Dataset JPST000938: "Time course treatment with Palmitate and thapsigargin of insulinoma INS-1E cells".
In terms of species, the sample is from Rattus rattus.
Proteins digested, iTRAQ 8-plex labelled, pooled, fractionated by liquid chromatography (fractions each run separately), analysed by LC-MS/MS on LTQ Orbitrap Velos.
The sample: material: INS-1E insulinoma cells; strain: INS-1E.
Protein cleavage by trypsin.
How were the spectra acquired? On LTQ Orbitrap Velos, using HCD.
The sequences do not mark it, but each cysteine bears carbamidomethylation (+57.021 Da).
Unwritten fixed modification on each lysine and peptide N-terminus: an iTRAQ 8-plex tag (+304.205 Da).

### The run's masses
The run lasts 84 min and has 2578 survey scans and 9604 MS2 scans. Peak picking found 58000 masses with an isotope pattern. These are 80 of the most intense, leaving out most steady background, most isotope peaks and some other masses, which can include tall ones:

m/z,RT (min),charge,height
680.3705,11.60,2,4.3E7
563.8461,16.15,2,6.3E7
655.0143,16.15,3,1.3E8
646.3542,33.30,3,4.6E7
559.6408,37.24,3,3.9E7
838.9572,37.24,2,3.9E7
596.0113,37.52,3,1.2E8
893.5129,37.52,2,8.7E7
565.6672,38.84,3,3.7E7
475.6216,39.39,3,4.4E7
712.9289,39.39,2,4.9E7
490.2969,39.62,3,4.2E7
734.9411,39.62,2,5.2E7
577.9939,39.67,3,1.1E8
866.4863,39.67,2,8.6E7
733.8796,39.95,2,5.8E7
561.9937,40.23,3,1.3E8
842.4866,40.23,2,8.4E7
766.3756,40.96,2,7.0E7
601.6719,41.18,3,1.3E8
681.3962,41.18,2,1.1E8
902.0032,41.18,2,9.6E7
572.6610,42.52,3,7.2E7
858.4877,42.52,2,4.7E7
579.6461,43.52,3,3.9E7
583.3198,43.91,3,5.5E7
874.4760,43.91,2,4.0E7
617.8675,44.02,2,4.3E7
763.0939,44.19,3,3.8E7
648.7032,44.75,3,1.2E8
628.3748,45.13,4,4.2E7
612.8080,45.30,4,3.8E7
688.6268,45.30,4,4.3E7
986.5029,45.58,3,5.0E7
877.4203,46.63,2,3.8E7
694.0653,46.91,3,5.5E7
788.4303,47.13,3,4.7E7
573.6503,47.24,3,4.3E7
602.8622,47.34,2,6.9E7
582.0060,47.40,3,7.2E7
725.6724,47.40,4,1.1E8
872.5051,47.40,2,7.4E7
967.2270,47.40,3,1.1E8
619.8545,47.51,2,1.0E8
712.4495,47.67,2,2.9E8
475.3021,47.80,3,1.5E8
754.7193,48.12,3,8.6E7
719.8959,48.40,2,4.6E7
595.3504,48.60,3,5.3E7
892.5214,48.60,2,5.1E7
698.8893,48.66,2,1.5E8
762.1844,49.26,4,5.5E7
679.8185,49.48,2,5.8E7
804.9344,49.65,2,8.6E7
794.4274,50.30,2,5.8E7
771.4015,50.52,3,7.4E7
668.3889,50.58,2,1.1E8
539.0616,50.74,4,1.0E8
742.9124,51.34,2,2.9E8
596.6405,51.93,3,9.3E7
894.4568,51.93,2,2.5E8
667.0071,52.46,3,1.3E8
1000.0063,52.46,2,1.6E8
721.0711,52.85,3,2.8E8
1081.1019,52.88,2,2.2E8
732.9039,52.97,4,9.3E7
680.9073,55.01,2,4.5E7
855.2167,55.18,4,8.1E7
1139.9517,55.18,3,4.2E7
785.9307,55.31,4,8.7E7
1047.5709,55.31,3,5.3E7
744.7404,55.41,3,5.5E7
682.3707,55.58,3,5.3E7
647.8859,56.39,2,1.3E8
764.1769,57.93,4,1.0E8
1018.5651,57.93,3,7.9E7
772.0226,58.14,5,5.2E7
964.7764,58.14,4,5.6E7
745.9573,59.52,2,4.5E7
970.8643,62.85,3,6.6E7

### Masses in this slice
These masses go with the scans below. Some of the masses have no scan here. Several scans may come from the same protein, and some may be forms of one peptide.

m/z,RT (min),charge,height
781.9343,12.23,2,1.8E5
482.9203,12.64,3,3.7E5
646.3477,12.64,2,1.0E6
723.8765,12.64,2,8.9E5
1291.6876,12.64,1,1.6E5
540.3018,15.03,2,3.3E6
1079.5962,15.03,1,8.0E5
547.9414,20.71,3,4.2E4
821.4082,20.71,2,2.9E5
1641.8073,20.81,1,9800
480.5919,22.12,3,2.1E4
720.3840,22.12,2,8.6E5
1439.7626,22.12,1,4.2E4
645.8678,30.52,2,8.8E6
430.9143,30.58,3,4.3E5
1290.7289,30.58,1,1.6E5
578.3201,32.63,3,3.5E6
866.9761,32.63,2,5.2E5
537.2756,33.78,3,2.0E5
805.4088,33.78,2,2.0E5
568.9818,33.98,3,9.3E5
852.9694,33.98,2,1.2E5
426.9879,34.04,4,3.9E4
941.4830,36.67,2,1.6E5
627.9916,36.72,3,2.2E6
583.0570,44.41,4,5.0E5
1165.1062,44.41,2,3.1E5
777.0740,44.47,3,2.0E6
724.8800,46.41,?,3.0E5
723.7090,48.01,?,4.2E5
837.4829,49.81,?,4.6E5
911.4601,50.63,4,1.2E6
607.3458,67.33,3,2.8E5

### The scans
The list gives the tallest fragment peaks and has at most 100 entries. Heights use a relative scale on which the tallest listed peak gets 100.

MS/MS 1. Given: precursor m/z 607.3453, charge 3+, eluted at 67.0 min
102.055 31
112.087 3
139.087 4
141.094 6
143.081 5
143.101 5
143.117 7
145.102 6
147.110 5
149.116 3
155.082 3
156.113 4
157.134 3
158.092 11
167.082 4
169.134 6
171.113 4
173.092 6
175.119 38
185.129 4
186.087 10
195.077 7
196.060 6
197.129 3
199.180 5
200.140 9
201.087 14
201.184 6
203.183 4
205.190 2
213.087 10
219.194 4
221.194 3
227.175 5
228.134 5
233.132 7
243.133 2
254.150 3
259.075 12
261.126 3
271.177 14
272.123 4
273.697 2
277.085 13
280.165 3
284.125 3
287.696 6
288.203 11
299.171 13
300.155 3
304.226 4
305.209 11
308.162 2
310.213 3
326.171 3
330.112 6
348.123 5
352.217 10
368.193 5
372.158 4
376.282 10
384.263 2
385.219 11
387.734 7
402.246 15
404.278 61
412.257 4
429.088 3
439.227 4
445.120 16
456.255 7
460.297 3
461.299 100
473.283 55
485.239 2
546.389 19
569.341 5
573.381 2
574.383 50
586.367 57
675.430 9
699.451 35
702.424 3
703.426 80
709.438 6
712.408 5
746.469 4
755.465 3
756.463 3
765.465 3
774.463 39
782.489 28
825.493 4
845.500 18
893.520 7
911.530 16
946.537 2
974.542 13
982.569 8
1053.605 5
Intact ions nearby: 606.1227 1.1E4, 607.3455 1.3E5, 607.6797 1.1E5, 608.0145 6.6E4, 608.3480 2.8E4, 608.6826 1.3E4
Annotation:
m/z 461.299: b2
m/z 703.426: b4
m/z 404.278: b1
m/z 586.367: y5
m/z 473.283: y4
m/z 574.383: b3
m/z 774.463: b5
m/z 175.119: y1
m/z 699.451: y6
m/z 102.055: imm E
m/z 782.489: y7-64
m/z 546.389: a3
m/z 845.500: b6
m/z 911.530: y8-64
m/z 402.246: y3
m/z 271.177: y2-17
m/z 201.087: int. EA
m/z 277.085: int. EM[Oxidation]
m/z 299.171: int. LAN
m/z 974.542: b7
m/z 259.075: int. EM[Oxidation]-18
m/z 305.209: tag ion
m/z 288.203: y2
m/z 385.219: y3-17
m/z 158.092: y1-17
m/z 186.087: int. AN
m/z 376.282: a1
m/z 675.430: a4
m/z 200.140: int. NL-28
m/z 982.569: y9-64
m/z 233.132: int. M[Oxidation]L-28
m/z 143.117: int. GI-28
m/z 456.255: y4-17
m/z 173.092: int. EA-28
m/z 330.112: int. AEM[Oxidation]-18
m/z 228.134: int. NL
m/z 199.180: int. LL-28
m/z 227.175: int. LL
m/z 569.341: y5-17
m/z 143.081: int. AA
m/z 1053.605: y10-64
m/z 348.123: int. AEM[Oxidation]
m/z 171.113: int. GI
m/z 185.129: int. LA
m/z 412.257: int. LLAN
m/z 746.469: a5
m/z 272.123: int. EAA
m/z 300.155: int. GIE
m/z 261.126: int. M[Oxidation]L
m/z 157.134: int. LA-28
m/z 112.087: imm R-17
m/z 756.463: b5-18
m/z 243.133: int. IE
m/z 946.537: a7
Matches:
#1 VGIEAAEM[Oxidation]LLANLR (0.99)
Protein: RNA 3'-terminal phosphate cyclase (Rtca, A0A8I6AF49, Rattus norvegicus)

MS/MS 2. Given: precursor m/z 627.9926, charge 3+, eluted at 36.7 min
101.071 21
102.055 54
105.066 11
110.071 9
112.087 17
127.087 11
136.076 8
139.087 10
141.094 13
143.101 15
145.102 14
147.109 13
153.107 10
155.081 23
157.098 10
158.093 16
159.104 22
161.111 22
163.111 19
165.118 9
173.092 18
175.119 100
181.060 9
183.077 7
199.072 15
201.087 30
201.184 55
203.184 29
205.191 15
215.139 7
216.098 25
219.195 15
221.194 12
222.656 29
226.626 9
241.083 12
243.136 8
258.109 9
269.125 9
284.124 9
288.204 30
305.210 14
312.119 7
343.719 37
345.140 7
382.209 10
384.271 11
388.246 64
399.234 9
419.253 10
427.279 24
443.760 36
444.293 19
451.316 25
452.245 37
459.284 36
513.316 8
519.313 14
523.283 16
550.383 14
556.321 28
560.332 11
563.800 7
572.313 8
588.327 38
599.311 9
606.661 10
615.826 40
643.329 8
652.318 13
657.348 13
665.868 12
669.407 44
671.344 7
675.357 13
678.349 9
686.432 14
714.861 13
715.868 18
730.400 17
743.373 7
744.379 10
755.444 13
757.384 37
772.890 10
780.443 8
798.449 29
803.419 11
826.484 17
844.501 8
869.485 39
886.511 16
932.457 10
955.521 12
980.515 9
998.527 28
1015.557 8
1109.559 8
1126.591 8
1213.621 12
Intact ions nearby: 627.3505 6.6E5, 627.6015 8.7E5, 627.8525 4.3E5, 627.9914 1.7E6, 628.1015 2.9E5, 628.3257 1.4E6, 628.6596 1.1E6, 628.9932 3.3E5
Annotation:
m/z 175.119: y1
m/z 102.055: imm E
m/z 669.407: y5-17
m/z 615.826: y10^2
m/z 869.485: y7-17
m/z 588.327: b3-64
m/z 343.719: y5^2
m/z 452.245: b1
m/z 459.284: b2-64
m/z 443.760: y7^2
m/z 288.204: y2
m/z 222.656: y3^2
m/z 798.449: y6-17
m/z 998.527: y8-17
m/z 556.321: y4-17
m/z 427.279: y3-17
m/z 101.071: imm Q
m/z 715.868: y12^2
m/z 112.087: imm R-17
m/z 886.511: y7
m/z 158.093: y1-17
m/z 523.283: b2
m/z 686.432: y5
m/z 305.210: tag ion
m/z 675.357: b4-64
m/z 1213.621: y10-17
m/z 803.419: b5-64
m/z 606.661: precursor-64^3
m/z 932.457: b6-64
m/z 399.234: y6-18^2
m/z 1126.591: y9-17
m/z 1015.557: y8
m/z 572.313: y9^2
m/z 563.800: y9-17^2
m/z 671.344: y11-18^2
m/z 345.140: int. ESQ
Matches:
#1 M[Oxidation]AESQEAELERLR (0.99)
Protein: A-kinase anchoring protein 9 (Akap9, A0A0G2K548, Rattus norvegicus)

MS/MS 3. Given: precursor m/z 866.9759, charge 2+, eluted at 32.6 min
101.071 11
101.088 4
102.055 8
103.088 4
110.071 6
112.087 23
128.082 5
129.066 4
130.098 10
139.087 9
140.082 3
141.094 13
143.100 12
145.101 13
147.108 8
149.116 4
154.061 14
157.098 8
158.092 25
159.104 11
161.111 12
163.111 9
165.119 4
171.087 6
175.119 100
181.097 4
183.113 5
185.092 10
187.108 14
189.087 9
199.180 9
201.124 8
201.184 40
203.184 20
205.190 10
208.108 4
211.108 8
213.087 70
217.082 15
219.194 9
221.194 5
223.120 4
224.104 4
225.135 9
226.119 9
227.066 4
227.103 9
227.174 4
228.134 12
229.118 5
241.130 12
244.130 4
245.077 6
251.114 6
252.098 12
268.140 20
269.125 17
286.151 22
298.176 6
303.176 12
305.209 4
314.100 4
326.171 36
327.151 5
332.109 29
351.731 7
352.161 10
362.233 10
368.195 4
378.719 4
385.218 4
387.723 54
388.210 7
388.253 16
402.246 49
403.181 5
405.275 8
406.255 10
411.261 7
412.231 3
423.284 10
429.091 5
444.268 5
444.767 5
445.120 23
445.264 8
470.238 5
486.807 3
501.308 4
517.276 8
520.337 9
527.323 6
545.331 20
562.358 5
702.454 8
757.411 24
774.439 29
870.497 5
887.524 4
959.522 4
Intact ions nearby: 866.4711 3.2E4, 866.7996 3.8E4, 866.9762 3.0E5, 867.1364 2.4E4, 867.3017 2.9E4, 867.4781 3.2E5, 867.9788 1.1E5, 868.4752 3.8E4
Annotation:
m/z 175.119: y1
m/z 402.246: y3
m/z 326.171: int. PDL
m/z 774.439: b4
m/z 332.109: int. SED
m/z 158.092: y1-17
m/z 757.411: b4-17
m/z 112.087: imm R-17
m/z 286.151: y2-17
m/z 545.331: b2-17
m/z 303.176: y2
m/z 101.071: imm Q
m/z 406.255: b1
m/z 102.055: imm E
m/z 517.276: y4
m/z 562.358: b2
m/z 870.497: b5-17
m/z 887.524: b5
m/z 305.209: tag ion
m/z 314.100: int. SED-18
m/z 959.522: y8
m/z 385.218: y3-17
Matches:
#1 TRPDLISEDVQR (0.99)
Protein: Rho guanine nucleotide exchange factor 1 (Arhgef1, Q9Z1I6, Rattus norvegicus)

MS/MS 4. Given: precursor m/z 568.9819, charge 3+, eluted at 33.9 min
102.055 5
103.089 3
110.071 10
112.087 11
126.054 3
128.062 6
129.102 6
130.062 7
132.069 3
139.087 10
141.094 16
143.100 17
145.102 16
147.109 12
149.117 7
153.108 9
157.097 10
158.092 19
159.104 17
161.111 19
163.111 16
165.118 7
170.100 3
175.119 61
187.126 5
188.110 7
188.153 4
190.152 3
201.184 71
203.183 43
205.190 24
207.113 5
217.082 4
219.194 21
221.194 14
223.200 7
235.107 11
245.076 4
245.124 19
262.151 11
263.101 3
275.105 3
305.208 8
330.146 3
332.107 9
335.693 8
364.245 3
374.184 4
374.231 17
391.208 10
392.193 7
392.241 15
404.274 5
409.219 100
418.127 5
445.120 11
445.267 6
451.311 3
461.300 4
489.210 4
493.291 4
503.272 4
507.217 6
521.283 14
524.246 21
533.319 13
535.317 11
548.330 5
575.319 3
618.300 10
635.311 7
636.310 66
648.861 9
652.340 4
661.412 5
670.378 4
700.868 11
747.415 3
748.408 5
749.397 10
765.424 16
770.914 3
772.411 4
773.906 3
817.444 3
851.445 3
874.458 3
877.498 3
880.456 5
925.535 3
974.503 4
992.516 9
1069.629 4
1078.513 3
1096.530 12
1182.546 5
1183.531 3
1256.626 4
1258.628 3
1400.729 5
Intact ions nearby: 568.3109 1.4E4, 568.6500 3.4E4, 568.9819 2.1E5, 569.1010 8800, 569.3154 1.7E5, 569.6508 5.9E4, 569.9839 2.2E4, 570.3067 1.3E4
Annotation:
m/z 409.219: y3
m/z 636.310: b3
m/z 175.119: y1
m/z 524.246: y4
m/z 158.092: y1-17
m/z 245.124: y2-17
m/z 392.241: b1
m/z 521.283: b2
m/z 112.087: imm R-17
m/z 262.151: y2
m/z 535.317: y6^2
m/z 749.397: b4
m/z 618.300: b3-18
m/z 391.208: y3-18
m/z 648.861: b6^2
m/z 305.208: tag ion
m/z 392.193: y3-17
m/z 507.217: y4-17
m/z 102.055: imm E
m/z 661.412: int. DIK
m/z 493.291: a2
m/z 1069.629: y6
m/z 503.272: b2-18
Matches:
#1 SEDIKDFSR (0.99)
Protein: Disintegrin and metalloproteinase domain-containing protein 17 (Adam17, Q9Z1K9, Rattus norvegicus)

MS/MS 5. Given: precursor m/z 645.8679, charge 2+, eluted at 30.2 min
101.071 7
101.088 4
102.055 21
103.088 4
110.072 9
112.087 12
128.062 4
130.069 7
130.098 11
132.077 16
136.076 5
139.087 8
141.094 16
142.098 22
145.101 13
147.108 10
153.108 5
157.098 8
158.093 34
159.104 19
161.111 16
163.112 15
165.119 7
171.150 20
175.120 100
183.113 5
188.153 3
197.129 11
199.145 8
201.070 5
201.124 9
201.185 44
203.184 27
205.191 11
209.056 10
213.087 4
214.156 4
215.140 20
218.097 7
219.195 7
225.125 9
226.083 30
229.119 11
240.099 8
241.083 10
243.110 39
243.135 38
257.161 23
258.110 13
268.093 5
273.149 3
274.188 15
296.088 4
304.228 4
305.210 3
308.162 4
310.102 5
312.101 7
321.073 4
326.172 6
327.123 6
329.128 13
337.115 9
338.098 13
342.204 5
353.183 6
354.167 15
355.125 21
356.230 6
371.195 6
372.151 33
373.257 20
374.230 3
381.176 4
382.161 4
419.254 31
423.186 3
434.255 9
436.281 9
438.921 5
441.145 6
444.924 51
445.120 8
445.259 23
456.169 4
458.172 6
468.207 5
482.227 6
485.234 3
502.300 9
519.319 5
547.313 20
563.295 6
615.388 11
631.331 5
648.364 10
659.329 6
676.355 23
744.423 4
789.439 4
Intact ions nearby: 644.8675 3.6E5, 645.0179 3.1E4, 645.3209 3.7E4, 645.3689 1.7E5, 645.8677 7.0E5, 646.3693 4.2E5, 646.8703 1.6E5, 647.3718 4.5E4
Annotation:
m/z 175.120: y1
m/z 243.135: y4-17^2
m/z 158.093: y1-17
m/z 419.254: b1
m/z 257.161: y2-17
m/z 676.355: b3
m/z 102.055: imm E
m/z 373.257: y3
m/z 547.313: b2
m/z 274.188: y2
m/z 112.087: imm R-17
m/z 615.388: y5
m/z 648.364: a3
m/z 502.300: y4
m/z 101.071: imm Q
m/z 353.183: int. QEL-18
m/z 371.195: int. QEL
m/z 659.329: b3-17
m/z 356.230: y3-17
m/z 342.204: int. LEV
m/z 519.319: a2
m/z 789.439: b4
m/z 744.423: y6
m/z 305.210: tag ion
Matches:
#1 NQELEVVR (0.99)
Protein: Dynactin subunit 1 (Dctn1, P28023, Rattus norvegicus)

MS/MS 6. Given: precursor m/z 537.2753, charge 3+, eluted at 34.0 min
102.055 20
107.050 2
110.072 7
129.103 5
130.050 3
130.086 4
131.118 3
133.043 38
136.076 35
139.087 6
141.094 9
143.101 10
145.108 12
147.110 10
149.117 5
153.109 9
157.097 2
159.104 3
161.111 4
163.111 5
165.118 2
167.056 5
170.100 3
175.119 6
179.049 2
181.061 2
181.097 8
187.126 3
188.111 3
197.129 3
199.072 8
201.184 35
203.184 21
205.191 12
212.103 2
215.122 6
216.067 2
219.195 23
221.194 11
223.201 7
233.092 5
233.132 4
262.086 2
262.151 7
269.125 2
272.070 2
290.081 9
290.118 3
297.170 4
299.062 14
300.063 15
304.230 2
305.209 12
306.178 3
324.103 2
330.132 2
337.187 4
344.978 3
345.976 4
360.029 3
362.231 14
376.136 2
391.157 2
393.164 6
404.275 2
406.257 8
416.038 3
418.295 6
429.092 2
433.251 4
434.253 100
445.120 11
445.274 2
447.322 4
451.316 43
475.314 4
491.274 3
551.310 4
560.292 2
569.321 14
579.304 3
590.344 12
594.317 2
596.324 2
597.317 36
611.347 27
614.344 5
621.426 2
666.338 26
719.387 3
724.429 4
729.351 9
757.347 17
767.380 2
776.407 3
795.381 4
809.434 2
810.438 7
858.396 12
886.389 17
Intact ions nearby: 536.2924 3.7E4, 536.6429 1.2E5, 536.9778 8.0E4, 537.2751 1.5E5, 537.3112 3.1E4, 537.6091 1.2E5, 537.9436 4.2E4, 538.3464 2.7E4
Annotation:
m/z 434.253: b1
m/z 451.316: y1
m/z 133.043: imm C(cam)
m/z 597.317: b2
m/z 136.076: imm Y
m/z 611.347: y2
m/z 102.055: imm E
m/z 886.389: b4
m/z 757.347: b3
m/z 569.321: a2
m/z 858.396: a4
m/z 305.209: tag ion
m/z 729.351: a3
m/z 406.257: a1
m/z 724.429: y3
m/z 579.304: b2-18
m/z 306.178: y2^2
m/z 594.317: y2-17
Matches:
#1 EYCELCK (0.99)
Protein: E3 ubiquitin-protein ligase MARCHF6 (Marchf6, F1M1F1, Rattus norvegicus)

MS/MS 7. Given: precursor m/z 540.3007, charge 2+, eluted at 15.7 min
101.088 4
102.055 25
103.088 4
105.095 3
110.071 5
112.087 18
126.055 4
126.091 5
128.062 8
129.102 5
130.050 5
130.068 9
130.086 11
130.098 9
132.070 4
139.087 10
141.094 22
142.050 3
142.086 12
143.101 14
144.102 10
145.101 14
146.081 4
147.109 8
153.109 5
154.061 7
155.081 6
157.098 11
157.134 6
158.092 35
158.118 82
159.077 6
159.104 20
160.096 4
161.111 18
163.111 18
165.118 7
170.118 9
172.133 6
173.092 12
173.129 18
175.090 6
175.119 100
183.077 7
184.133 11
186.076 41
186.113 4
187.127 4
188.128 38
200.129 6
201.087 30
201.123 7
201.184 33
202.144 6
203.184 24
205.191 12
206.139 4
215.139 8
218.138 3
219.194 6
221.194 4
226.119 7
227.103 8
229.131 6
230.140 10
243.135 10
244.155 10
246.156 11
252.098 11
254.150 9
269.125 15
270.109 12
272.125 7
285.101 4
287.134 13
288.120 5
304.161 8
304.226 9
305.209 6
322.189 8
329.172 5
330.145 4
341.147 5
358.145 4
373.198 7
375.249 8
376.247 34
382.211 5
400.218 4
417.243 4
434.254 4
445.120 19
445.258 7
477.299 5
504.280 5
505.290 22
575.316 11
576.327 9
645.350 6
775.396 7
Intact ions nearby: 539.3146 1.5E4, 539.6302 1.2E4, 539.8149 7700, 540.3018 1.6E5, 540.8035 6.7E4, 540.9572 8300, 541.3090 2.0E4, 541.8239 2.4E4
Annotation:
m/z 175.119: y1
m/z 158.092: y1-17
m/z 376.247: b1
m/z 102.055: imm E
m/z 505.290: b2
m/z 112.087: imm R-17
m/z 287.134: y2-17
m/z 270.109: int. EAS-18
m/z 575.316: y5
m/z 576.327: b3
m/z 304.161: y2
m/z 305.209: tag ion
m/z 645.350: b4-18
m/z 288.120: int. EAS
m/z 477.299: a2
m/z 504.280: y4
m/z 400.218: y3-17
m/z 417.243: y3
Matches:
#1 AEASLER (0.99)
Protein: SUMO-activating enzyme subunit 1 (Sae1, Q6AXQ0, Rattus norvegicus)

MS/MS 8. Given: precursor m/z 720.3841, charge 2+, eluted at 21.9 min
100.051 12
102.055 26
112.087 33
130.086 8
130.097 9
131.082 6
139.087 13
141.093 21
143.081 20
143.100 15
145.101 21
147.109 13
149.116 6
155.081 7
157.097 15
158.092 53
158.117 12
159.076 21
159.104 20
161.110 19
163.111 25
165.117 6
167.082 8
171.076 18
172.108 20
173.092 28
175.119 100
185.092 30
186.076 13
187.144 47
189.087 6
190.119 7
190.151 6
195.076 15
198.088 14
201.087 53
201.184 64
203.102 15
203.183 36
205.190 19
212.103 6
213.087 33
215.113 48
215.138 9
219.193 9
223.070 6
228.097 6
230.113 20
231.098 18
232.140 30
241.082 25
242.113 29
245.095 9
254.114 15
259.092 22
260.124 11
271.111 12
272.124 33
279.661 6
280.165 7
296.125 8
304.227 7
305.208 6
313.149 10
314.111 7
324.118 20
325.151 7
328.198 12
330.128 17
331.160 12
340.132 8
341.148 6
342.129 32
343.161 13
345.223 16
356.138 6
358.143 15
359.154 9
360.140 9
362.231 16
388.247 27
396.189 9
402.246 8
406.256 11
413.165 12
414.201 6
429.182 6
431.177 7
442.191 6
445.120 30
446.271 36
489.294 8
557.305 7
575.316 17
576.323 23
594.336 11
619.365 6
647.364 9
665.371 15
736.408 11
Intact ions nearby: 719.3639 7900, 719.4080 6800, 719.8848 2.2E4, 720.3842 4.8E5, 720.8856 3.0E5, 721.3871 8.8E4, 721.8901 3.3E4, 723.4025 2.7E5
Annotation:
m/z 175.119: y1
m/z 158.092: y1-17
m/z 215.113: y2-17
m/z 446.271: y4
m/z 272.124: int. AAE
m/z 112.087: imm R-17
m/z 342.129: int. EET-18
m/z 232.140: y2
m/z 242.113: int. TSA-18
m/z 102.055: imm E
m/z 576.323: b3-18
m/z 230.113: int. SAA
m/z 330.128: int. AEE
m/z 575.316: y5
m/z 345.223: y3
m/z 665.371: b4
m/z 254.114: int. AAE-18
m/z 328.198: y3-17
m/z 331.160: int. TSAA
m/z 594.336: b3
m/z 406.256: b1
m/z 736.408: b5
m/z 260.124: int. TSA
m/z 360.140: int. EET
m/z 647.364: b4-18
m/z 359.154: int. SAAE
m/z 489.294: b2-18
m/z 431.177: int. AEET
m/z 557.305: y5-18
m/z 212.103: int. SAA-18
m/z 305.208: tag ion
Matches:
#1 TTSAAEETIGR (0.99)
Protein: A-kinase anchoring protein 9 (Akap9, A0A0G2K548, Rattus norvegicus)

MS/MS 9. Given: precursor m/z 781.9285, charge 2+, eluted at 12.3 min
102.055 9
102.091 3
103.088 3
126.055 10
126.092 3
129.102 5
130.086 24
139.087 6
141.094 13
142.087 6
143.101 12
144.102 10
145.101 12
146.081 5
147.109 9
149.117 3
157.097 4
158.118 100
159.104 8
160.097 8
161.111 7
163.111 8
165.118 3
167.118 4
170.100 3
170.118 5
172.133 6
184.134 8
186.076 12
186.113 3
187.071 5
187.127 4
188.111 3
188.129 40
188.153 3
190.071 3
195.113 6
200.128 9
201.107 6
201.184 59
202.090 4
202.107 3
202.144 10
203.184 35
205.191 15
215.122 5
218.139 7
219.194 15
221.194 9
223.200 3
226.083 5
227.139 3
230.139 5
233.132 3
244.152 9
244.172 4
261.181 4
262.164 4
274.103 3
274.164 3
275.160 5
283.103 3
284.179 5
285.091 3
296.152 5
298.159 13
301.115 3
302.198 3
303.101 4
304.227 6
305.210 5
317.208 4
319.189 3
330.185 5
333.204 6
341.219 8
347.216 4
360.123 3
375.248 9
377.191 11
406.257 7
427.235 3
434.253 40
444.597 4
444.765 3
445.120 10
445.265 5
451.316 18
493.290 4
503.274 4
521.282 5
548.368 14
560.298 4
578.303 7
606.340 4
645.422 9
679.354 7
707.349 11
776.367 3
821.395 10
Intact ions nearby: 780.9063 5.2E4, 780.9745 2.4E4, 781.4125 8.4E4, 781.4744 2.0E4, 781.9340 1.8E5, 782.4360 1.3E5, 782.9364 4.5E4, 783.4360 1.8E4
Annotation:
m/z 434.253: b1
m/z 451.316: y1
m/z 548.368: y2
m/z 707.349: b4
m/z 821.395: b5
m/z 645.422: y3
m/z 102.055: imm E
m/z 406.257: a1
m/z 679.354: a4
m/z 578.303: b3
m/z 305.210: tag ion
m/z 521.282: b2
m/z 503.274: b2-18
m/z 560.298: b3-18
Matches:
#1 ESGENPPPK (0.90)
Protein: Kinesin family member 4A (Kif4a, E9PSJ3, Rattus norvegicus)

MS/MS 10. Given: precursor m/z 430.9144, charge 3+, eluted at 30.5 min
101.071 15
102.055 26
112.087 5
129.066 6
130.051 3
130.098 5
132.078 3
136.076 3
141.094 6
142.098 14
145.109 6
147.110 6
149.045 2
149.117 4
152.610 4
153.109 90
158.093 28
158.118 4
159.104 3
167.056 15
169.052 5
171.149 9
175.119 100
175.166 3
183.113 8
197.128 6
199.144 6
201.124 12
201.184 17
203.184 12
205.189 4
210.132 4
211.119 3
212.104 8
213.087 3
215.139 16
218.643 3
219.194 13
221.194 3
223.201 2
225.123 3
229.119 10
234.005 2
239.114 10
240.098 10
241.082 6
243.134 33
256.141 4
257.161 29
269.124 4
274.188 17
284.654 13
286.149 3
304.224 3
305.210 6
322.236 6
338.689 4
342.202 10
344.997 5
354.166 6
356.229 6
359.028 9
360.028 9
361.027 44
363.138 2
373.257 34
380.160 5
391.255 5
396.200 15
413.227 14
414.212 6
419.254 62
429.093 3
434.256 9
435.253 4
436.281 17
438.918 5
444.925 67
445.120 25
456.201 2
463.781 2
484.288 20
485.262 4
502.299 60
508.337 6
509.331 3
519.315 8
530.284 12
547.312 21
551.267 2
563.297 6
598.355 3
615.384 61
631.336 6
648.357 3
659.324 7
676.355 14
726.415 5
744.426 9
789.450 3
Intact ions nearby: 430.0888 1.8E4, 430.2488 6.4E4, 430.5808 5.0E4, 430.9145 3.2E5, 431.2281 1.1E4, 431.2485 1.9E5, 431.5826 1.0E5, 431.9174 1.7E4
Same neutral mass as scan 5, at another charge and at about the same time. Shared peaks include scan 5's b3, b4, y1, y2, y3, y4, y5 and y6.
Annotation:
m/z 175.119: y1
m/z 419.254: b1
m/z 615.384: y5
m/z 502.299: y4
m/z 373.257: y3
m/z 243.134: int. EL
m/z 257.161: y2-17
m/z 158.093: y1-17
m/z 102.055: imm E
m/z 547.312: b2
m/z 484.288: y4-18
m/z 274.188: y2
m/z 215.139: int. EL-28
m/z 101.071: imm Q
m/z 676.355: b3
m/z 530.284: b2-17
m/z 201.124: int. EV-28
m/z 229.119: int. EV
m/z 342.202: int. LEV
m/z 171.149: int. VV-28
m/z 744.426: y6
m/z 519.315: a2
m/z 356.229: y3-17
m/z 199.144: int. VV
m/z 305.210: tag ion
m/z 726.415: y6-18
m/z 112.087: imm R-17
m/z 789.450: b4
m/z 598.355: y5-17
m/z 648.357: a3
m/z 225.123: int. EL-18
Matches:
#1 NQELEVVR (0.99)
Protein: Dynactin subunit 1 (Dctn1, P28023, Rattus norvegicus)

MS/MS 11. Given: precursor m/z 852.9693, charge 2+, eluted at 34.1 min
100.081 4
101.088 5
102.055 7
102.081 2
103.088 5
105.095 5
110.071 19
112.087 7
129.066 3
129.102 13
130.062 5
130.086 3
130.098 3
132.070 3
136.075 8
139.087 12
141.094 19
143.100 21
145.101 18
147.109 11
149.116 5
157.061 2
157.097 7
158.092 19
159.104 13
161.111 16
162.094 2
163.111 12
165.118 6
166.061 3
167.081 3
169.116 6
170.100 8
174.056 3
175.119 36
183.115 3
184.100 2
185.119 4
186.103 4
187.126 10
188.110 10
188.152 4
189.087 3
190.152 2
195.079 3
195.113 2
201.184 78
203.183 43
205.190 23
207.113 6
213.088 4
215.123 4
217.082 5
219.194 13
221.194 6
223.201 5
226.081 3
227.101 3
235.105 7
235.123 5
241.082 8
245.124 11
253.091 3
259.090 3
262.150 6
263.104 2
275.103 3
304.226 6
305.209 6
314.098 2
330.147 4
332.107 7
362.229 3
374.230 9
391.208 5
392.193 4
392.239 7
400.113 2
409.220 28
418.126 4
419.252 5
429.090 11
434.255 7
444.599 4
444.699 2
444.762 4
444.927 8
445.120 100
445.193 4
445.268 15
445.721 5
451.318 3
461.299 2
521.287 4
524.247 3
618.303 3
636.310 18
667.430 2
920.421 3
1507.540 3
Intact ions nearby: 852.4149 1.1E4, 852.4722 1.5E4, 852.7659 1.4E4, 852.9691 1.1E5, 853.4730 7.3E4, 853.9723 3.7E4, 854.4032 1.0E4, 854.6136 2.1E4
The same neutral mass as scan 4, at another charge and at about the same time. The peaks in common include scan 4's b1, b2, b3, y1, y2, y3 and y4.
Annotation:
m/z 175.119: y1
m/z 409.220: y3
m/z 158.092: y1-17
m/z 636.310: b3
m/z 245.124: y2-17
m/z 102.055: imm E
m/z 112.087: imm R-17
m/z 392.239: b1
m/z 262.150: y2
m/z 305.209: tag ion
m/z 391.208: y3-18
m/z 521.287: b2
m/z 392.193: y3-17
m/z 524.247: y4
m/z 618.303: b3-18
Matches:
#1 SEDIKDFSR (0.99)
Protein: Disintegrin and metalloproteinase domain-containing protein 17 (Adam17, Q9Z1K9, Rattus norvegicus)

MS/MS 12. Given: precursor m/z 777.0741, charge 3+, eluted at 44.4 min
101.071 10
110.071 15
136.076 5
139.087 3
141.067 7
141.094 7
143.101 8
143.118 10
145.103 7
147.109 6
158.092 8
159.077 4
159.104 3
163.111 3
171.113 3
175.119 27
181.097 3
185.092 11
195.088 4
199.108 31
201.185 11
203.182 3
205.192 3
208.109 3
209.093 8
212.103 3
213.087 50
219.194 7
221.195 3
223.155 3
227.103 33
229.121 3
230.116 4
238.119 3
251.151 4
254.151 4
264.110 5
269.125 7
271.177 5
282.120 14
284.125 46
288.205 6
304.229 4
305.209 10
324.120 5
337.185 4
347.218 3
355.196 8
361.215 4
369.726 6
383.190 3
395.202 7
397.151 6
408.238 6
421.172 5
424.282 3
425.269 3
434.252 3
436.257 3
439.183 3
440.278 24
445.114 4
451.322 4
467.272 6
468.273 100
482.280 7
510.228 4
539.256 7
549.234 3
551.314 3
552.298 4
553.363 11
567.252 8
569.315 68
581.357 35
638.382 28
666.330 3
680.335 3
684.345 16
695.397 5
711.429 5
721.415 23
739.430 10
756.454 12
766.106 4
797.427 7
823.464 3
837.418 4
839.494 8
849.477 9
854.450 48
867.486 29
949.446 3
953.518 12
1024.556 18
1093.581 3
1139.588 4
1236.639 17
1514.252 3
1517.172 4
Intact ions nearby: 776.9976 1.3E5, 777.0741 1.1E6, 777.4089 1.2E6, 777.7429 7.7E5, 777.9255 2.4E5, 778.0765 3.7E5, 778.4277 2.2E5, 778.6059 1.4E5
Annotation:
m/z 468.273: b1
m/z 569.315: y5
m/z 213.087: int. PD
m/z 854.450: y8
m/z 284.125: int. PDA
m/z 581.357: b2
m/z 227.103: int. PE
m/z 199.108: int. PE-28
m/z 867.486: b5
m/z 638.382: b3
m/z 175.119: y1
m/z 440.278: a1
m/z 721.415: b4-18
m/z 1024.556: y10
m/z 1236.639: y12
m/z 684.345: y6
m/z 110.071: imm H
m/z 282.120: int. SGH
m/z 953.518: y9
m/z 553.363: a2
m/z 185.092: int. PD-28
m/z 739.430: b4
m/z 305.209: tag ion
m/z 101.071: imm Q
m/z 143.118: int. LG-28
m/z 849.477: b5-18
m/z 209.093: int. PE-18
m/z 158.092: y1-17
m/z 839.494: a5
m/z 141.067: int. GT-18
m/z 482.280: y4
m/z 395.202: int. SGHI
m/z 797.427: y7
m/z 397.151: int. DSGH
m/z 408.238: y3-17
m/z 288.205: y2
m/z 711.429: a4
m/z 271.177: y2-17
m/z 136.076: imm Y
m/z 264.110: int. SGH-18
m/z 552.298: y5-17
m/z 837.418: y8-17
m/z 159.077: int. GT
m/z 195.088: int. GH
m/z 230.116: int. TQ
m/z 1139.588: y11
m/z 251.151: int. HI
m/z 510.228: int. PEPDA
m/z 425.269: y3
m/z 229.121: int. LD
m/z 1093.581: b7
m/z 171.113: int. LG
m/z 666.330: y6-18
m/z 223.155: int. HI-28
m/z 212.103: int. TQ-18
m/z 383.190: int. PDAV
m/z 439.183: int. PEPD
m/z 551.314: y5-18
Matches:
#1 YLGTQPEPDAVGLDSGHIR (0.99)
Protein: Thiosulfate sulfurtransferase (Tst, P24329, Rattus norvegicus)

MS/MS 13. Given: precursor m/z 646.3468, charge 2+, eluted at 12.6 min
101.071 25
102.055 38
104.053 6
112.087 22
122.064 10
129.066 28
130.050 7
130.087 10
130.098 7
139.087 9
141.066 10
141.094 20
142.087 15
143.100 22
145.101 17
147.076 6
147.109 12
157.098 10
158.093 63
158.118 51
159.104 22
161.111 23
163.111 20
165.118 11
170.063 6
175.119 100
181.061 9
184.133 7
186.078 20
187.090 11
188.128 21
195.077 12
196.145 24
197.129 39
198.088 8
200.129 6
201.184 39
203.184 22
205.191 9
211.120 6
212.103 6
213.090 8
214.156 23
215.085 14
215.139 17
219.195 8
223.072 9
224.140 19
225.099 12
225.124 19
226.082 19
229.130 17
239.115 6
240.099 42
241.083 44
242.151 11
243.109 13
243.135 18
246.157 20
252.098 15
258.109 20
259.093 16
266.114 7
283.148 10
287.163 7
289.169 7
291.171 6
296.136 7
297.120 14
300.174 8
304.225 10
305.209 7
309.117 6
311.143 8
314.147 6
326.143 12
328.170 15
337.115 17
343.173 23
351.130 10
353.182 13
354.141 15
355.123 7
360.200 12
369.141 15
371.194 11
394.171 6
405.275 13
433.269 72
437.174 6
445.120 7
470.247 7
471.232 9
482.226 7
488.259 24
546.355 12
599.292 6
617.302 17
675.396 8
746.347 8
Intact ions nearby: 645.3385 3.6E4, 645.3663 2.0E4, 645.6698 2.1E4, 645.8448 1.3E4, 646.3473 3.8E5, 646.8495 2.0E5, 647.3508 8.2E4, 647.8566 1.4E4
Annotation:
m/z 175.119: y1
m/z 433.269: b1
m/z 158.093: y1-17
m/z 102.055: imm E
m/z 101.071: imm Q
m/z 488.259: y4
m/z 343.173: y3-17
m/z 112.087: imm R-17
m/z 246.157: y2
m/z 617.302: y5
m/z 229.130: y2-17
m/z 405.275: a1
m/z 360.200: y3
m/z 546.355: b2
m/z 471.232: y4-17
m/z 746.347: y6
m/z 675.396: b3
m/z 470.247: y4-18
m/z 305.209: tag ion
m/z 599.292: y5-18
m/z 314.147: int. QNA
Matches:
#1 QLEEQNAR (0.99)
Protein: Dynactin subunit 1 (Dctn1, P28023, Rattus norvegicus)

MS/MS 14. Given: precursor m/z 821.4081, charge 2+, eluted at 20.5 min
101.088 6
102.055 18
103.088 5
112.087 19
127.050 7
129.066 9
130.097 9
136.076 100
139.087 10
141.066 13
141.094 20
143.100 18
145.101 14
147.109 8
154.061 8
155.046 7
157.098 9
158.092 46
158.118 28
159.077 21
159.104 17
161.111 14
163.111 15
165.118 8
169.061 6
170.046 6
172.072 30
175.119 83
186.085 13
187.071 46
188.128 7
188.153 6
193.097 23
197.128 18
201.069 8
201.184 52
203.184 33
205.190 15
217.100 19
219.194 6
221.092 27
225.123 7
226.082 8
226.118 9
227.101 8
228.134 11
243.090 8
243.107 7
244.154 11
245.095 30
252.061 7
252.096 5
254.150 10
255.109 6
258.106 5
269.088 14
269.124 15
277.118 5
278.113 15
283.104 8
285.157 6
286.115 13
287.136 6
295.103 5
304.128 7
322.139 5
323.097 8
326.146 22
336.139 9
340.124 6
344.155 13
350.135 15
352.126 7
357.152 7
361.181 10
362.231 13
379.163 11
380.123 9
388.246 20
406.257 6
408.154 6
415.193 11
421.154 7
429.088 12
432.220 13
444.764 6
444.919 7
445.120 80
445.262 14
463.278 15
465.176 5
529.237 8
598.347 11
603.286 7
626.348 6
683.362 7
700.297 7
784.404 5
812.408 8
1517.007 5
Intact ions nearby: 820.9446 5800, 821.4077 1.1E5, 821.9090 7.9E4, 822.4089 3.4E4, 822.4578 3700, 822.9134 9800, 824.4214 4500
Annotation:
m/z 136.076: imm Y
m/z 175.119: y1
m/z 158.092: y1-17
m/z 112.087: imm R-17
m/z 102.055: imm E
m/z 463.278: b2
m/z 278.113: int. GYG
m/z 350.135: int. YGE
m/z 445.262: b2-18
m/z 286.115: int. NGN
m/z 344.155: y3-17
m/z 432.220: y4
m/z 598.347: a3
m/z 415.193: y4-17
m/z 361.181: y3
m/z 812.408: b5
m/z 529.237: y5-17
m/z 357.152: int. NGNA
m/z 243.107: int. GNA
m/z 683.362: b4
m/z 603.286: y6
m/z 700.297: y7-17
m/z 285.157: int. ING
m/z 626.348: b3
m/z 287.136: y2-17
m/z 406.257: b1
m/z 784.404: a5
m/z 258.106: int. AGE
Matches:
#1 TGYGEINGNAGER (0.99)
Protein: Nuclear FMR1 interacting protein 2 (Nufip2, D3ZC82, Rattus norvegicus)

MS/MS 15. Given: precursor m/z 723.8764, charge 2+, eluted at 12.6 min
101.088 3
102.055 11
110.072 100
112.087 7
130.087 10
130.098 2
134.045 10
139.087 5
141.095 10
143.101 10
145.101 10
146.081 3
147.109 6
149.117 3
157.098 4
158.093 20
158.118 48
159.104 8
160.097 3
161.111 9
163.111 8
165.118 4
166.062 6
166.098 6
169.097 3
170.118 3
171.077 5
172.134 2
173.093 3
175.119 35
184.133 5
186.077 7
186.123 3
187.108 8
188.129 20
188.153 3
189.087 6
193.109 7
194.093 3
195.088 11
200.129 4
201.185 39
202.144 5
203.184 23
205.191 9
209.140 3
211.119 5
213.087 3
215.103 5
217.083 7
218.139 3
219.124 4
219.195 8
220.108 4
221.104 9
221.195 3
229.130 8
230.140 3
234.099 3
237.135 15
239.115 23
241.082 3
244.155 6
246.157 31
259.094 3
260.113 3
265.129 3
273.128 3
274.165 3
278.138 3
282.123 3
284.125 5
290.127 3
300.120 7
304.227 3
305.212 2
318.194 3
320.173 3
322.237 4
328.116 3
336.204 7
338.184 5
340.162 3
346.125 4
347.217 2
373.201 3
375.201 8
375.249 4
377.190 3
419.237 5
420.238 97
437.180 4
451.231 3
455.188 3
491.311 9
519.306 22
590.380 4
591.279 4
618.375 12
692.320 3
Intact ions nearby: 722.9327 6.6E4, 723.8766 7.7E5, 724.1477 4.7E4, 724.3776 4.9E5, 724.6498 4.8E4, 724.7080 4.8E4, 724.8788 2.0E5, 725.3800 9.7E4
Annotation:
m/z 110.072: imm H
m/z 420.238: b1
m/z 175.119: y1
m/z 246.157: y2
m/z 519.306: b2
m/z 158.093: y1-17
m/z 618.375: b3
m/z 102.055: imm E
m/z 491.311: a2
m/z 229.130: y2-17
m/z 375.201: y3
m/z 336.204: int. VVH
m/z 112.087: imm R-17
m/z 338.184: int. VHT
m/z 591.279: y5
m/z 590.380: a3
m/z 346.125: int. SEE
m/z 328.116: int. SEE-18
m/z 692.320: y6
m/z 455.188: int. HTSE
m/z 320.173: int. VHT-18
m/z 305.212: tag ion
Matches:
#1 DVVHTSEEAR (0.99)
Protein: Exportin-T (Xpot, A0A8I5ZT11, Rattus norvegicus)

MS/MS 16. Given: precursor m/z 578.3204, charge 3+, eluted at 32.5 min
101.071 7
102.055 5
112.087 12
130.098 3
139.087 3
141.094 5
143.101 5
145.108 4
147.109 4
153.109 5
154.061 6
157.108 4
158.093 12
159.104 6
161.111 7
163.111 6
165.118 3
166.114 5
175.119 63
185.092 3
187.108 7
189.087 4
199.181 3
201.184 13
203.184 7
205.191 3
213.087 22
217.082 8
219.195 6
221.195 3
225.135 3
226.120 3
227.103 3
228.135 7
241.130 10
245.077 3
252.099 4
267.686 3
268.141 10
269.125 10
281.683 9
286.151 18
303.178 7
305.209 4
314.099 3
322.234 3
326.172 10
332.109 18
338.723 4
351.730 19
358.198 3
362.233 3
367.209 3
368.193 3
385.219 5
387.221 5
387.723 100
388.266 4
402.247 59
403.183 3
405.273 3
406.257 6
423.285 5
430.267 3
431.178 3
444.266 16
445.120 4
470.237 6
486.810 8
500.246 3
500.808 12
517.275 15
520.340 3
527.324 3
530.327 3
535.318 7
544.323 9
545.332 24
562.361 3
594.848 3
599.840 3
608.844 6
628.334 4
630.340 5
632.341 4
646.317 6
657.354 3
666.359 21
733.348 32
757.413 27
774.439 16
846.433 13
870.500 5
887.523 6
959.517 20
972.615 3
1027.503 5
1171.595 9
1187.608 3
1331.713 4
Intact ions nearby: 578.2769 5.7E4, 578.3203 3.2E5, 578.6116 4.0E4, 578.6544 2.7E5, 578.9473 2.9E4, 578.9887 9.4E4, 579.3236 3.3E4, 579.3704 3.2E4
The same neutral mass as scan 3, in a different charge state and at about the same time. The peaks in common include scan 3's b2, b4, b5, y1, y2, y3, y4 and y8.
Annotation:
m/z 387.723: b4^2
m/z 175.119: y1
m/z 402.247: y3
m/z 733.348: y6
m/z 757.413: b4-17
m/z 545.332: b2-17
m/z 213.087: int. PD
m/z 666.359: b9^2
m/z 959.517: y8
m/z 286.151: y2-17
m/z 332.109: int. SED
m/z 444.266: b5^2
m/z 774.439: b4
m/z 517.275: y4
m/z 846.433: y7
m/z 112.087: imm R-17
m/z 500.808: b6^2
m/z 158.093: y1-17
m/z 326.172: int. PDL
m/z 281.683: b2^2
m/z 1171.595: y10
m/z 544.323: b7^2
m/z 217.082: int. SE
m/z 101.071: imm Q
m/z 535.318: b7-18^2
m/z 303.178: y2
m/z 228.135: int. VQ
m/z 406.257: b1
m/z 887.523: b5
m/z 646.317: y5
m/z 608.844: b8^2
m/z 870.500: b5-17
m/z 102.055: imm E
m/z 385.219: y3-17
m/z 189.087: int. SE-28
m/z 305.209: tag ion
m/z 1331.713: b9
m/z 157.108: y1-18
m/z 599.840: b8-18^2
m/z 431.178: int. SEDV
m/z 185.092: int. PD-28
m/z 657.354: b9-18^2
m/z 314.099: int. SED-18
m/z 562.361: b2
m/z 245.077: int. ED
m/z 500.246: y4-17
Matches:
#1 TRPDLISEDVQR (0.99)
Protein: Rho guanine nucleotide exchange factor 1 (Arhgef1, Q9Z1I6, Rattus norvegicus)

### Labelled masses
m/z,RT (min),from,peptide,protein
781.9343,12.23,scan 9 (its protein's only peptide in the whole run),ESGENPPPK,Kif4a (rests on one peptide)
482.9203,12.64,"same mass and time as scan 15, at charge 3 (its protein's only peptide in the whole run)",DVVHTSEEAR,Xpot (rests on one peptide)
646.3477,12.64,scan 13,QLEEQNAR,Dctn1
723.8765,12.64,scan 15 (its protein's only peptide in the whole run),DVVHTSEEAR,Xpot (rests on one peptide)
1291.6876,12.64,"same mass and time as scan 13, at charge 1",QLEEQNAR,Dctn1
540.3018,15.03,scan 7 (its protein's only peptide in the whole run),AEASLER,Sae1 (rests on one peptide)
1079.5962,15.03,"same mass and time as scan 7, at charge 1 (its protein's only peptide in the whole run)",AEASLER,Sae1 (rests on one peptide)
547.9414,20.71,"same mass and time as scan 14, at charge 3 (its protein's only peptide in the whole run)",TGYGEINGNAGER,Nufip2 (rests on one peptide)
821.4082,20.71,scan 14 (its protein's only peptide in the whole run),TGYGEINGNAGER,Nufip2 (rests on one peptide)
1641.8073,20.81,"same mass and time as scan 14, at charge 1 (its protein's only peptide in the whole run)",TGYGEINGNAGER,Nufip2 (rests on one peptide)
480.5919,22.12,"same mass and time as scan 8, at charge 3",TTSAAEETIGR,Akap9
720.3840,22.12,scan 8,TTSAAEETIGR,Akap9
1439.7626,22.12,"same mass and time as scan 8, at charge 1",TTSAAEETIGR,Akap9
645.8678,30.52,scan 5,NQELEVVR,Dctn1
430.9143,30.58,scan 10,NQELEVVR,Dctn1
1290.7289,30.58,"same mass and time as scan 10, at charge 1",NQELEVVR,Dctn1
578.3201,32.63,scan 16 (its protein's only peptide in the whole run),TRPDLISEDVQR,Arhgef1 (rests on one peptide)
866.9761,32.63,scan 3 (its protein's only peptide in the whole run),TRPDLISEDVQR,Arhgef1 (rests on one peptide)
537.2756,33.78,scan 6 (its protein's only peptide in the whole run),EYCELCK,Marchf6 (rests on one peptide)
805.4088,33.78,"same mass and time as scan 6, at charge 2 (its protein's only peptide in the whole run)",EYCELCK,Marchf6 (rests on one peptide)
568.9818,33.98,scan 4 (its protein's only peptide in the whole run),SEDIKDFSR,Adam17 (rests on one peptide)
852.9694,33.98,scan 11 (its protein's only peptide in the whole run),SEDIKDFSR,Adam17 (rests on one peptide)
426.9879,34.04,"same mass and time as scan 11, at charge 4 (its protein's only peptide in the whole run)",SEDIKDFSR,Adam17 (rests on one peptide)
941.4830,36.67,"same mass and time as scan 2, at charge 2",M[Oxidation]AESQEAELERLR,Akap9
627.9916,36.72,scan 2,M[Oxidation]AESQEAELERLR,Akap9
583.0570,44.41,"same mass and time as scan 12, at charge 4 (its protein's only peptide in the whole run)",YLGTQPEPDAVGLDSGHIR,Tst (rests on one peptide)
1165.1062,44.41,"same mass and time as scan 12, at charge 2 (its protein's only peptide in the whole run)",YLGTQPEPDAVGLDSGHIR,Tst (rests on one peptide)
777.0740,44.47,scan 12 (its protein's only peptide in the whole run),YLGTQPEPDAVGLDSGHIR,Tst (rests on one peptide)
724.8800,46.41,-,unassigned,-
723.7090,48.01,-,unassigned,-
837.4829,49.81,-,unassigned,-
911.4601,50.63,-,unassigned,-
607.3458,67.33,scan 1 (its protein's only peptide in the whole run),VGIEAAEM[Oxidation]LLANLR,Rtca (rests on one peptide)

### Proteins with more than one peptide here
- Scans 2 and 8: 2 peptides of A-kinase anchoring protein 9 (Akap9, A0A0G2K548, Rattus norvegicus). These scans cover residues 594-606 and 1694-1704 of its 3847 residues.
- Scans 5, 10 and 13: 2 peptides of Dynactin subunit 1 (Dctn1, P28023, Rattus norvegicus). These scans cover residues 361-368 and 398-405 of its 1280 residues.